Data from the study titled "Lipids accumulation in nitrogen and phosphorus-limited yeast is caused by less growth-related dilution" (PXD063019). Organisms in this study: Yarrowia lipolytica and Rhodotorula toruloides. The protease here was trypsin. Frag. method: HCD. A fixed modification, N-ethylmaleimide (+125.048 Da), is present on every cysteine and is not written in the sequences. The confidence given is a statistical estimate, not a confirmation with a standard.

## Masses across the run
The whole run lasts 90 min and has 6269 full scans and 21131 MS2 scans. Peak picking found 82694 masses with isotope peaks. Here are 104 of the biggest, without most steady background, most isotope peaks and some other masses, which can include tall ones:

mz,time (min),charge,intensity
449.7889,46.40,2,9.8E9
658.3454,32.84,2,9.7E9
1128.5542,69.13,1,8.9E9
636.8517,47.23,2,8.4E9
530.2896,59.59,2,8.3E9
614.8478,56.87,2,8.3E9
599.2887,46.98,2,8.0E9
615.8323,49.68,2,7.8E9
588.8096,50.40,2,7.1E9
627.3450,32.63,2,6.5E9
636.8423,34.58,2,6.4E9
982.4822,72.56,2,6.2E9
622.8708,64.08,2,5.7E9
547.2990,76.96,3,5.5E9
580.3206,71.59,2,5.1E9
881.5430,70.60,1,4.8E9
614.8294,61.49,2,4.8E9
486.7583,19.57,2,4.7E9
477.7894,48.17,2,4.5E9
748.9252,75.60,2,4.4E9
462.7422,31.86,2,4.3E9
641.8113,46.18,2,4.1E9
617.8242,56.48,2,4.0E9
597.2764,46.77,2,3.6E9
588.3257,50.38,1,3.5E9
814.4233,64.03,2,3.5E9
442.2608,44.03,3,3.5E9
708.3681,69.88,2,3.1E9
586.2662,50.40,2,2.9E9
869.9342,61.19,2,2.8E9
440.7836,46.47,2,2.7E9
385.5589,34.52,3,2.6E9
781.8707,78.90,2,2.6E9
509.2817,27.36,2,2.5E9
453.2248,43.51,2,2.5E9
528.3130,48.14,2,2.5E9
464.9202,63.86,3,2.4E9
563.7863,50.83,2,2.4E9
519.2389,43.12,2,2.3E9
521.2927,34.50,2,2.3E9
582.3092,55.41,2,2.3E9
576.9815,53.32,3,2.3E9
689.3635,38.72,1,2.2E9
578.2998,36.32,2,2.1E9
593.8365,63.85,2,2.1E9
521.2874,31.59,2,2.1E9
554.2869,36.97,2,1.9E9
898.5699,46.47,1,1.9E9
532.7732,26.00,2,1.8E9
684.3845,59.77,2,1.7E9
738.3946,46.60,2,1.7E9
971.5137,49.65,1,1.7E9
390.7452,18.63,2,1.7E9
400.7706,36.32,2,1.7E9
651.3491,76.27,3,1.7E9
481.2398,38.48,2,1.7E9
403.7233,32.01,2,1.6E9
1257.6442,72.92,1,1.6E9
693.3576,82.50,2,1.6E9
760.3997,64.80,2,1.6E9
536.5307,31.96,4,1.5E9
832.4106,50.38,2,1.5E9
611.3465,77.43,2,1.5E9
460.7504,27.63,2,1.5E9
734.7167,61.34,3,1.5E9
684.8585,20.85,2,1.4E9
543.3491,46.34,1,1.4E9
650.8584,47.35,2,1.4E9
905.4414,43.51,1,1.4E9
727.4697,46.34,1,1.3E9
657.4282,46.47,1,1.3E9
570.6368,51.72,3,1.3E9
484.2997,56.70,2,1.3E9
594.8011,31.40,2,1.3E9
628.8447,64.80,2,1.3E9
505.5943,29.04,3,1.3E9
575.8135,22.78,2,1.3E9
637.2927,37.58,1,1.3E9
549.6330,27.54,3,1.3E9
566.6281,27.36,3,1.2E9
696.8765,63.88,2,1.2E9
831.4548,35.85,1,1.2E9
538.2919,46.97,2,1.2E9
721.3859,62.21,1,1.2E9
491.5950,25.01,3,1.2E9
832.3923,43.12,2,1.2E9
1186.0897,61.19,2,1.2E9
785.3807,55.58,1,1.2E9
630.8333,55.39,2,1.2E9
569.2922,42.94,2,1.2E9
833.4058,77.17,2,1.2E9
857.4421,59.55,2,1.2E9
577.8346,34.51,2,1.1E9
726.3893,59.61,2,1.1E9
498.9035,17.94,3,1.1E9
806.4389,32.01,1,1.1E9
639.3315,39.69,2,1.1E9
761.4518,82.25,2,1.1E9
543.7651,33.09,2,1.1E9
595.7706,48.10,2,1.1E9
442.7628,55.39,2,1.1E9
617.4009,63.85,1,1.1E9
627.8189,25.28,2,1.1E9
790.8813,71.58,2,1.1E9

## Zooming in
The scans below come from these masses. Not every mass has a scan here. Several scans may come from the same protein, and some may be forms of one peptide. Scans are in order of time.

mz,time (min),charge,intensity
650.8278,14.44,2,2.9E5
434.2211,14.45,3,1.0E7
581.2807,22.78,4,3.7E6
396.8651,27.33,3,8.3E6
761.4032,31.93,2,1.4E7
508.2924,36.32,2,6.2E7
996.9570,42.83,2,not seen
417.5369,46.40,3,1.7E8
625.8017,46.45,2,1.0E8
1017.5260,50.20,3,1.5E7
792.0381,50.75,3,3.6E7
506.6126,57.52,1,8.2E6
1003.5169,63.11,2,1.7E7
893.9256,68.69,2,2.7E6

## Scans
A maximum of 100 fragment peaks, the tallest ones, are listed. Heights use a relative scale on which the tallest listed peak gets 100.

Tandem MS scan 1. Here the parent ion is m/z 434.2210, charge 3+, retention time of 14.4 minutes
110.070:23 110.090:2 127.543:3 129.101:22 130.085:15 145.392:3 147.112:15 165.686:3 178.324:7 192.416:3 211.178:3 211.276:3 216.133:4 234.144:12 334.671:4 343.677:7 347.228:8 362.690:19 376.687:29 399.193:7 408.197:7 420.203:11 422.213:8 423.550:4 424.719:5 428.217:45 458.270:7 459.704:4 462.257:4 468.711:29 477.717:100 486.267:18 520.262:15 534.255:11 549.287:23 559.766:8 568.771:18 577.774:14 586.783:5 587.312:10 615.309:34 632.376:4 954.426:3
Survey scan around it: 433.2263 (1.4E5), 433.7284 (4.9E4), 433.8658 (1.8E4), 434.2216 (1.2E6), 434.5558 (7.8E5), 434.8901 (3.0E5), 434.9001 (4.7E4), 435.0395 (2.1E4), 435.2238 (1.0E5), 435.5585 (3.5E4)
Top candidate: SRIEEHSDLSK
Confidence: almost certain
From: Rhodanese-like domain-containing protein (AAT19DRAFT_11866, A0A2S9ZVR6)
Interpreted peaks:
y1 147.112
y2 234.144
y3 347.228
y4 462.257
y5 549.287
y6^2 343.677
y7^2 408.197
b4 486.267
b5 615.309
b6^2 376.687
b7^2 420.203
b8 954.426
b8^2 477.717
b9^2 534.255
b10^2 577.774
y1-H2O 129.101
y1-NH3 130.085
y2-H2O 216.133
y6-H2O^2 334.671
y7-H2O^2 399.193
b8-H2O^2 468.711
b10-H2O^2 568.771
a4 458.270
a5 587.312
p-H2O^3 428.217
Imm-H 110.070

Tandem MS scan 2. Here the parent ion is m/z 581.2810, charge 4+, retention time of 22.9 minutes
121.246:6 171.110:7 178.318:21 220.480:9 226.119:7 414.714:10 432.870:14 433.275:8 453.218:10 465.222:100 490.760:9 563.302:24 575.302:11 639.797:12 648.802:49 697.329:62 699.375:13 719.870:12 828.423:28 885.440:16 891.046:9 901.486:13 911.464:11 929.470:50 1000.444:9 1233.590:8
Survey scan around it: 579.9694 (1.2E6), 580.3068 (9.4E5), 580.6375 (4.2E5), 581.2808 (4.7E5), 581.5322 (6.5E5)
Top candidate: LRTPSSGETPPGAASSSPHEGGSR
Confidence: about even
From: BY PROTMAP: gi|472583313|gb|EMS20956.1| serine/threonine-protein kinase TTK/MPS1 [Rhodosporidium toruloides NP11] gi|647401718|emb|CDR48073.1| RHTO0S16e00672g1_1 [Rhodosporidium toruloides] (FGENESH: predicted gene_9.134, A0A0K3CJU9), if the peptide is right
Interpreted peaks:
y10 1000.444
y14^2 648.802
y14^3 432.870
y15^2 697.329
y15^3 465.222
b7 699.375
b8 828.423
b8^2 414.714
b9 929.470
y14-H2O^2 639.797
b9-H2O 911.464
int PGA 226.119

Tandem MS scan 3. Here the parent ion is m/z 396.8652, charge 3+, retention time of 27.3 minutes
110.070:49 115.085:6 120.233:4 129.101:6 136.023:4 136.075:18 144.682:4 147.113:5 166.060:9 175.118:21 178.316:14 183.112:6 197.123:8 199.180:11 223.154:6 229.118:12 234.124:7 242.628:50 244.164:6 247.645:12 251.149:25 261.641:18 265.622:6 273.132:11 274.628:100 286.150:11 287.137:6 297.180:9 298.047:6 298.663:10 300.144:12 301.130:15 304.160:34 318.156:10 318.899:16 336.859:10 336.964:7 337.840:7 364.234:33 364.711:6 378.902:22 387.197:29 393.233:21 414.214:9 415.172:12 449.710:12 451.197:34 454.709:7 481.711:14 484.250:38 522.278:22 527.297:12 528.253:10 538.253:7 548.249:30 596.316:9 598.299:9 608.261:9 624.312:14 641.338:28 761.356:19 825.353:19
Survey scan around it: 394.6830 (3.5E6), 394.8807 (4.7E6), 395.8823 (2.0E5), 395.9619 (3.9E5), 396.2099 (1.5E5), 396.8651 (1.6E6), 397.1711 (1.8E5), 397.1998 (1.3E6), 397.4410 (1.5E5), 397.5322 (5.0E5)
Top candidate: LLHYNPM[Oxidation]ER
Confidence: almost certain
From: DNA-directed RNA polymerases I, II, and III subunit RPABC5 (AAT19DRAFT_11859, A0A061BAN5)
Interpreted peaks:
y1 175.118
y2 304.160
y3 451.197
y4 548.249
y4^2 274.628
y6 825.353
y7^2 481.711
y8^2 538.253
b3 364.234
b4 527.297
b5 641.338
y2-H2O 286.150
y2-NH3 287.137
y3-CH4SO 387.197
y4-CH4SO 484.250
y4-CH4SO^2 242.628
y4-H2O^2 265.622
y6-CH4SO 761.356
y7-CH4SO^2 449.710
b5-NH3 624.312
a2 199.180
int LH-CO 223.154
int LH 251.149
int HY-CO 273.132
int HY 301.130
int LHY 414.214
int HYN 415.172
int LHYN 528.253
Imm-H 110.070
Imm-Y 136.075

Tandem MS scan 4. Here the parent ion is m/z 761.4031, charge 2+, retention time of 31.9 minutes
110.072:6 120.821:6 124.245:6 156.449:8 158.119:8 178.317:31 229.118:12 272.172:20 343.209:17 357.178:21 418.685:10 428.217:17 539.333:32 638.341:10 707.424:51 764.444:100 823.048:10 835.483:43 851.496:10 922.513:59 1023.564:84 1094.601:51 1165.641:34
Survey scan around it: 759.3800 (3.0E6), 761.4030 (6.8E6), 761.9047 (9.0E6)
Top candidate: VEQAATSAGPAPVAPR
Confidence: almost certain
From: RING-type E3 ubiquitin transferase (FGENESH: predicted gene_4.125, A0A0K3CC63)
Interpreted peaks:
y2 272.172
y3 343.209
y5 539.333
y7 707.424
y8 764.444
y9 835.483
y10 922.513
y11 1023.564
y12 1094.601
y13 1165.641
b2 229.118
b3 357.178
b4 428.217
y14-H2O^2 638.341

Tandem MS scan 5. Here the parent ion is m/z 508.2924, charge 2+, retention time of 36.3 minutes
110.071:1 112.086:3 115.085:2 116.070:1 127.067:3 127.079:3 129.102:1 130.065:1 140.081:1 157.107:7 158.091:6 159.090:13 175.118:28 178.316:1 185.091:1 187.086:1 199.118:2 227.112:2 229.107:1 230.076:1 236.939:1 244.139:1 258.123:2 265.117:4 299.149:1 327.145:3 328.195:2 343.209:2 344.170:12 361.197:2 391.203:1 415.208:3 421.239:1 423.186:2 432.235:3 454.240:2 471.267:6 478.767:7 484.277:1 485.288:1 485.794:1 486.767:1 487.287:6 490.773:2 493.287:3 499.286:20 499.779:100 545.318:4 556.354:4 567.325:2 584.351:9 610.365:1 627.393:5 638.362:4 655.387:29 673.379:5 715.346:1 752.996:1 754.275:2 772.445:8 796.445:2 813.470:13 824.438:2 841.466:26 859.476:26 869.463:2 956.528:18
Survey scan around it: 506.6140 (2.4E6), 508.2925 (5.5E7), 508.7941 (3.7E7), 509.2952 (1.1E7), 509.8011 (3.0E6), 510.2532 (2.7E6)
Top candidate: RSVQLAWR
Confidence: almost certain
From: RING-type E3 ubiquitin transferase (FGENESH: predicted gene_4.125, A0A0K3CC63)
Interpreted peaks:
y1 175.118
y2 361.197
y3 432.235
y4 545.318
y5 673.379
y6 772.445
y7 859.476
b2 244.139
b3 343.209
b4 471.267
b5 584.351
b6 655.387
b6^2 328.195
b7 841.466
b7^2 421.239
y1-H2O 157.107
y1-NH3 158.091
y2-NH3 344.170
y3-NH3 415.208
b2-NH3 227.112
b4-NH3 454.240
b5-NH3 567.325
b6-NH3 638.362
b7-NH3 824.438
a5 556.354
a6 627.393
a7 813.470
p-H2O^2 499.286
p-NH3^2 499.779
int AW 258.123
Imm-R-NH3 112.086
Imm-W 159.090

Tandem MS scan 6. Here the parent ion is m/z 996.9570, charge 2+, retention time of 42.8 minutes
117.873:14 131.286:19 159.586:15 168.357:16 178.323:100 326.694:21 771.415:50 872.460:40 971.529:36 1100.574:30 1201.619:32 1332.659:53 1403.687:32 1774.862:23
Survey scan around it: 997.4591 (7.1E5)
Top candidate: M[Oxidation]ANEQAMTEVTPTVNAGGR
Confidence: highly likely
From: RHTO0S11e03796g1_1 (RHTO0S_11e03796g, A0A061B750)
Interpreted peaks:
y8 771.415
y9 872.460
y10 971.529
y11 1100.574
y12 1201.619
y13 1332.659
y14 1403.687

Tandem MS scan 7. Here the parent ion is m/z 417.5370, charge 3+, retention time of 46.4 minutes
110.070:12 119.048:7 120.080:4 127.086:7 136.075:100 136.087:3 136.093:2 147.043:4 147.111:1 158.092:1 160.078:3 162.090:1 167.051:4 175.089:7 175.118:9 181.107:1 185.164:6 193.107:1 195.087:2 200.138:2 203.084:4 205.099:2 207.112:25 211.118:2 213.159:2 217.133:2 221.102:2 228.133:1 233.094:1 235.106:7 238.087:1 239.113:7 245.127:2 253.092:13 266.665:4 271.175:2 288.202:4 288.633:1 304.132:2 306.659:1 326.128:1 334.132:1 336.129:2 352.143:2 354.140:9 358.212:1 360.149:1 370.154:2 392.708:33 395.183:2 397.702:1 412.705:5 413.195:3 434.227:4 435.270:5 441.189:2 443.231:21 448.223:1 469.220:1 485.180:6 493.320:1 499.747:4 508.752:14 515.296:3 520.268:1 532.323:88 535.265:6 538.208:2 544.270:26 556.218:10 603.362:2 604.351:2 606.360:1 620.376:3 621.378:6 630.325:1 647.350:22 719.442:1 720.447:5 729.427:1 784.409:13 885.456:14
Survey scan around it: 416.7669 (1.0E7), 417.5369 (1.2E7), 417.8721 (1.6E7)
Top candidate: YAMTHDPFLR
Confidence: almost certain
From: Small ribosomal subunit protein bS18m (FGENESH: predicted gene_2.354, A0A0K3C6N7)
Interpreted peaks:
y1 175.118
y2 288.202
y3 435.270
y4 532.323
y4^2 266.665
y5 647.350
y6 784.409
y6^2 392.708
y7 885.456
y7^2 443.231
y8^2 508.752
y9^2 544.270
b2 235.106
y1-NH3 158.092
y2-NH3 271.175
y2-NH3^2 136.093
y4-NH3 515.296
y5-NH3 630.325
y7-H2O^2 434.227
y8-H2O^2 499.747
y9-H2O^2 535.265
a2 207.112
int AM-CO 175.089
int AM 203.084
int MT-CO 205.099
int TH-CO 211.118
int PF-CO 217.133
int TH-H2O 221.102
int MT 233.094
int TH 239.113
int PF 245.127
int HD 253.092
int AMT 304.132
int THD-H2O 336.129
int MTH-H2O 352.143
int THD 354.140
int PFL 358.212
int MTH 370.154
int AMTH 441.189
int MTHD 485.180
Imm-H 110.070
Imm-F 120.080
Imm-Y 136.075

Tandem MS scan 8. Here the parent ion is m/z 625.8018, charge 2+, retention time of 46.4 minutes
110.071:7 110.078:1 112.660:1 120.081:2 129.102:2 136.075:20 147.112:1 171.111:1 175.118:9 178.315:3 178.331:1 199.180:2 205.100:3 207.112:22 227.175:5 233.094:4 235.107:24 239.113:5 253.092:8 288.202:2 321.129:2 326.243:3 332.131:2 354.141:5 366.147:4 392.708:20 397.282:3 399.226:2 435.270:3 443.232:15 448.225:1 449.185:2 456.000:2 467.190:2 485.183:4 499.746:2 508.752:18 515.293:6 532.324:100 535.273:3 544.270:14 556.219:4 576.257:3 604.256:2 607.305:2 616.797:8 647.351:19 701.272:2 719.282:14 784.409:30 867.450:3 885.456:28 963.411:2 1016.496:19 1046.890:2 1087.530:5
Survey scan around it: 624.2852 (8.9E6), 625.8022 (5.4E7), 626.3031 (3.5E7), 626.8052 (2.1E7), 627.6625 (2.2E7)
The same neutral mass as scan 7, at another charge and at about the same time. The peaks in common include scan 7's y4, y5, y6, y6^2, y7, y7^2, y8^2 and y9^2.
Top candidate: YAMTHDPFLR
Confidence: almost certain
From: Small ribosomal subunit protein bS18m (FGENESH: predicted gene_2.354, A0A0K3C6N7)
Interpreted peaks:
y1 175.118
y2 288.202
y3 435.270
y4 532.324
y5 647.351
y6 784.409
y6^2 392.708
y7 885.456
y7^2 443.232
y8 1016.496
y8^2 508.752
y9 1087.530
y9^2 544.270
b2 235.107
b3 366.147
b4 467.190
b5 604.256
b6 719.282
y4-NH3 515.293
y7-H2O 867.450
y8-H2O^2 499.746
b4-H2O 449.185
b6-H2O 701.272
a2 207.112
a5 576.257
p-H2O^2 616.797
int MT-CO 205.100
int MT 233.094
int TH 239.113
int HD 253.092
int THD 354.141
int MTHD 485.183
Imm-H 110.071
Imm-F 120.081
Imm-Y 136.075

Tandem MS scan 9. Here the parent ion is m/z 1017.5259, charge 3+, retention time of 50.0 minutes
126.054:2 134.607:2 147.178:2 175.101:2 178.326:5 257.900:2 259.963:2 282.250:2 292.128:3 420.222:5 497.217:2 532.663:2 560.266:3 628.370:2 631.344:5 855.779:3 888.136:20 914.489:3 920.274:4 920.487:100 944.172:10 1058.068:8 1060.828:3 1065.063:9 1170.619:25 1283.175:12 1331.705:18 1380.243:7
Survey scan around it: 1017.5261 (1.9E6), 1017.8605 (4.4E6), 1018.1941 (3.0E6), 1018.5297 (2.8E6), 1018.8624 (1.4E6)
Top candidate: GYAPPPQPQPLGTQQRPTGTLYAPSTAQK
Confidence: about even
From: BY PROTMAP: gi|472583313|gb|EMS20956.1| serine/threonine-protein kinase TTK/MPS1 [Rhodosporidium toruloides NP11] gi|647401718|emb|CDR48073.1| RHTO0S16e00672g1_1 [Rhodosporidium toruloides] (FGENESH: predicted gene_9.134, A0A0K3CJU9), if the peptide is right
Interpreted peaks:
y6 631.344
y20^2 1058.068
y22^2 1170.619
y24^2 1283.175
y25^2 1331.705
y26^2 1380.243
y26^3 920.487
y27^3 944.172
b3 292.128
int PPPQ 420.222

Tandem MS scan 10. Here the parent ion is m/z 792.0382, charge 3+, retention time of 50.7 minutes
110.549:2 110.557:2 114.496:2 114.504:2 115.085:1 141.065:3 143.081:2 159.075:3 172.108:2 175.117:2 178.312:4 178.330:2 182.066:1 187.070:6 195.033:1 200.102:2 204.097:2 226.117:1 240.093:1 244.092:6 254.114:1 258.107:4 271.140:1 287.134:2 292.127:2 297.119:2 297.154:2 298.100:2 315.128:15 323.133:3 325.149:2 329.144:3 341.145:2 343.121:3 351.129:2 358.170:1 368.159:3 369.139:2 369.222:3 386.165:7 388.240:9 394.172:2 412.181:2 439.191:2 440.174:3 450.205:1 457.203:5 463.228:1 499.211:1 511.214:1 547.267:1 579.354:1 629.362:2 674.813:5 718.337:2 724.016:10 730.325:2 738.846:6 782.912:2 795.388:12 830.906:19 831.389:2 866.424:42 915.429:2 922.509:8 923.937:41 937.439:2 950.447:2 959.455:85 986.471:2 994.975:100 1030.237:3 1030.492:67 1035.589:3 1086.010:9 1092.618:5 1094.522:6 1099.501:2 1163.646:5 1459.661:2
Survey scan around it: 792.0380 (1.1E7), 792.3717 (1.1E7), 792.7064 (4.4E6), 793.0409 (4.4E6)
Top candidate: ADQAAADAAIQTMNEQELDGRR
Confidence: almost certain
From: FGENESH: predicted gene_11.96 protein (FGENESH: predicted gene_11.96, A0A0K3CJ98)
Interpreted peaks:
y1 175.117
y3 388.240
y11^2 674.813
y12^2 738.846
y13^2 795.388
y14^2 830.906
y15^2 866.424
y16^2 923.937
y17^2 959.455
y18^2 994.975
y19^2 1030.492
y20^2 1094.522
b2 187.070
b3 315.128
b4 386.165
b5 457.203
y9-NH3 1099.501
y12-NH3 1459.661
y12-NH3^2 730.325
y16-NH3^2 915.429
y17-H2O^2 950.447
y20-NH3^2 1086.010
b3-H2O 297.119
b3-NH3 298.100
b4-H2O 368.159
b4-NH3 369.139
b5-H2O 439.191
b5-NH3 440.174
b6-NH3 511.214
a2 159.075
a3 287.134
a4 358.170
int AA-CO 115.085
int AA 143.081
int QA-CO 172.108
int QA 200.102
int DQ 244.092
int EQ 258.107
int QAA 271.140
int AAAD 329.144

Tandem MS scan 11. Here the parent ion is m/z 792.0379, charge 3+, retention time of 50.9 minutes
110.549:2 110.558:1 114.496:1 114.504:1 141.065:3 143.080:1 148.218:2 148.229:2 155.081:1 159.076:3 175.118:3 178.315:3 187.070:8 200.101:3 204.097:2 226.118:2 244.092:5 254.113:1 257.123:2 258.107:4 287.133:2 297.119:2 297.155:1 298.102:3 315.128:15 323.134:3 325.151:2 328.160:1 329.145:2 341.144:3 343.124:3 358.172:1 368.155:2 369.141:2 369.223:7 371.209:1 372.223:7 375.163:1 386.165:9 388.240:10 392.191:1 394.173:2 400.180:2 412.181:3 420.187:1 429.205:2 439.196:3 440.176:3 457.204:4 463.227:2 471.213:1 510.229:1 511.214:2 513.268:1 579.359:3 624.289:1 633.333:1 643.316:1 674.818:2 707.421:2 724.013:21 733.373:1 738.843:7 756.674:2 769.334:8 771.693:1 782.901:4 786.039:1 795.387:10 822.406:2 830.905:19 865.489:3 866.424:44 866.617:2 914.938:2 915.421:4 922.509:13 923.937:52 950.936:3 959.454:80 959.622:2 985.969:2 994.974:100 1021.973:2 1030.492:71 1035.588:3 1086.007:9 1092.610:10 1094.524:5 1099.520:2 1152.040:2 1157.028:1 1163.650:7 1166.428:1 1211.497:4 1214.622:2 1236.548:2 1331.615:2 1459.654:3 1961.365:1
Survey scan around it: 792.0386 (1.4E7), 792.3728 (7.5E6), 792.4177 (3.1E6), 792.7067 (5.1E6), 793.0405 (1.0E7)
The same precursor as scan 10 and at about the same time. The peaks in common include scan 10's y13^2, y14^2, y15^2, y16^2, y17^2, y18^2, y19^2 and y20^2.
Top candidate: ADQAAADAAIQTMNEQELDGRR
Confidence: almost certain
From: FGENESH: predicted gene_11.96 protein (FGENESH: predicted gene_11.96, A0A0K3CJ98)
Interpreted peaks:
y1 175.118
y3 388.240
y10^2 624.289
y11^2 674.818
y12^2 738.843
y13^2 795.387
y14^2 830.905
y15^2 866.424
y16^2 923.937
y17^2 959.454
y18^2 994.974
y19^2 1030.492
y20^2 1094.524
y21^2 1152.040
b2 187.070
b3 315.128
b4 386.165
b5 457.204
y3-NH3 371.209
y9-NH3 1099.520
y12-NH3 1459.654
y16-H2O^2 914.938
y16-NH3^2 915.421
y17-NH3^2 950.936
y18-H2O^2 985.969
y19-NH3^2 1021.973
y20-NH3^2 1086.007
b3-H2O 297.119
b3-NH3 298.102
b4-H2O 368.155
b4-NH3 369.141
b5-H2O 439.196
b5-NH3 440.176
b6-H2O 510.229
b6-NH3 511.214
a2 159.076
a3 287.133
a4 358.172
a5 429.205
p-H2O^3 786.039
int AA 143.080
int QA 200.101
int DQ 244.092
int EQ 258.107
int AAAD 329.145

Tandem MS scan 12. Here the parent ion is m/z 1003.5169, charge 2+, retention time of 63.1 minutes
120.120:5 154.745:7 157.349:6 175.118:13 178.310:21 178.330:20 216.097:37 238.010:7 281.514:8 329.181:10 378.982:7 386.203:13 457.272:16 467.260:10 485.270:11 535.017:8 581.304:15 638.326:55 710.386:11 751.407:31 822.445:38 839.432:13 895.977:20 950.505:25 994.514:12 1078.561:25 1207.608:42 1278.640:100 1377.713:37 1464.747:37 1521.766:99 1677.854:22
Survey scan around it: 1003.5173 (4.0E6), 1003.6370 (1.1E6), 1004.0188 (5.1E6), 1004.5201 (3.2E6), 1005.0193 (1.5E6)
Top candidate: SQLGVGSVAEQQALGSTAFR
Confidence: almost certain
From: BY PROTMAP: gi|472583313|gb|EMS20956.1| serine/threonine-protein kinase TTK/MPS1 [Rhodosporidium toruloides NP11] gi|647401718|emb|CDR48073.1| RHTO0S16e00672g1_1 [Rhodosporidium toruloides] (FGENESH: predicted gene_9.134, A0A0K3CJU9)
Interpreted peaks:
y1 175.118
y5 581.304
y6 638.326
y7 751.407
y8 822.445
y9 950.505
y10 1078.561
y11 1207.608
y12 1278.640
y13 1377.713
y14 1464.747
y15 1521.766
y17 1677.854
y17^2 839.432
y18^2 895.977
b2 216.097
b3 329.181
b4 386.203
b5 485.270
b5-H2O 467.260
b8-H2O 710.386
p-H2O^2 994.514

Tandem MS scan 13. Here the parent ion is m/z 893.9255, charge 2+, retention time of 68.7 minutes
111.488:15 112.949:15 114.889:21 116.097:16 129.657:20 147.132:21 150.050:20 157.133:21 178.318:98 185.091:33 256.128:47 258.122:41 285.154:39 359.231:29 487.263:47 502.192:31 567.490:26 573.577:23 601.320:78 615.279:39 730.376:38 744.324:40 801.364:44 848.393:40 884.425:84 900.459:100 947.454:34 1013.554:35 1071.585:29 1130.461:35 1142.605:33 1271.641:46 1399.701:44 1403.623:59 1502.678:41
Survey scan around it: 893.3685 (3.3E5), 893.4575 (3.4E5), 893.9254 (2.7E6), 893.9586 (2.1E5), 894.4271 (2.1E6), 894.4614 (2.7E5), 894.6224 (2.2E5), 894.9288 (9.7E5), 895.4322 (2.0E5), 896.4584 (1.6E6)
Top candidate: GQVVDCIVMTEPGTGR
Confidence: highly likely
From: FGENESH: predicted gene_11.96 protein (FGENESH: predicted gene_11.96, A0A0K3CJ98)
Interpreted peaks:
y5 487.263
y8 848.393
y9 947.454
y12 1403.623
y13 1502.678
b3 285.154

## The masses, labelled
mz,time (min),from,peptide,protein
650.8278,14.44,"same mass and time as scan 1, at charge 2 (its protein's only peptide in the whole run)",SRIEEHSDLSK,Rhodanese-like domain-containing protein (A0A2S9ZVR6) (rests on one peptide)
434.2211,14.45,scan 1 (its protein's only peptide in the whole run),SRIEEHSDLSK,Rhodanese-like domain-containing protein (A0A2S9ZVR6) (rests on one peptide)
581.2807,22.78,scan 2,LRTPSSGETPPGAASSSPHEGGSR (uncertain),"BY PROTMAP: gi|472583313|gb|EMS20956.1| serine/threonine-protein kinase TTK/MPS1 [Rhodosporidium toruloides NP11] gi|647401718|emb|CDR48073.1| RHTO0S16e00672g1_1 [Rhodosporidium toruloides] (A0A0K3CJU9), if the peptide is right"
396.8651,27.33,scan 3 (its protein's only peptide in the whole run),LLHYNPM[Oxidation]ER,"DNA-directed RNA polymerases I, II, and III subunit RPABC5 (A0A061BAN5) (rests on one peptide)"
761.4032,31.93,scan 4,VEQAATSAGPAPVAPR,RING-type E3 ubiquitin transferase (A0A0K3CC63)
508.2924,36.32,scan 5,RSVQLAWR,RING-type E3 ubiquitin transferase (A0A0K3CC63)
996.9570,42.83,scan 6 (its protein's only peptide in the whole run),M[Oxidation]ANEQAMTEVTPTVNAGGR,RHTO0S11e03796g1_1 (A0A061B750) (rests on one peptide)
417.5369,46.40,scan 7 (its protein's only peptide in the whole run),YAMTHDPFLR,Small ribosomal subunit protein bS18m (A0A0K3C6N7) (rests on one peptide)
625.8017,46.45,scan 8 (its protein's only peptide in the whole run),YAMTHDPFLR,Small ribosomal subunit protein bS18m (A0A0K3C6N7) (rests on one peptide)
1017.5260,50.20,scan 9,GYAPPPQPQPLGTQQRPTGTLYAPSTAQK (uncertain),"BY PROTMAP: gi|472583313|gb|EMS20956.1| serine/threonine-protein kinase TTK/MPS1 [Rhodosporidium toruloides NP11] gi|647401718|emb|CDR48073.1| RHTO0S16e00672g1_1 [Rhodosporidium toruloides] (A0A0K3CJU9), if the peptide is right"
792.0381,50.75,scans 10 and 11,ADQAAADAAIQTMNEQELDGRR,FGENESH: predicted gene_11.96 protein (A0A0K3CJ98)
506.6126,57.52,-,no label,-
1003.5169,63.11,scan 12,SQLGVGSVAEQQALGSTAFR,BY PROTMAP: gi|472583313|gb|EMS20956.1| serine/threonine-protein kinase TTK/MPS1 [Rhodosporidium toruloides NP11] gi|647401718|emb|CDR48073.1| RHTO0S16e00672g1_1 [Rhodosporidium toruloides] (A0A0K3CJU9)
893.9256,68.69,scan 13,GQVVDCIVMTEPGTGR,FGENESH: predicted gene_11.96 protein (A0A0K3CJ98)

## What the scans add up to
- Scans 4 and 5: 2 peptides of RING-type E3 ubiquitin transferase (FGENESH: predicted gene_4.125, A0A0K3CC63). These scans cover residues 572-579 and 629-644 of its 823 residues.
- Scans 10, 11 and 13: 2 peptides of FGENESH: predicted gene_11.96 protein (FGENESH: predicted gene_11.96, A0A0K3CJ98). These scans cover residues 27-42 and 52-73 of its 206 residues.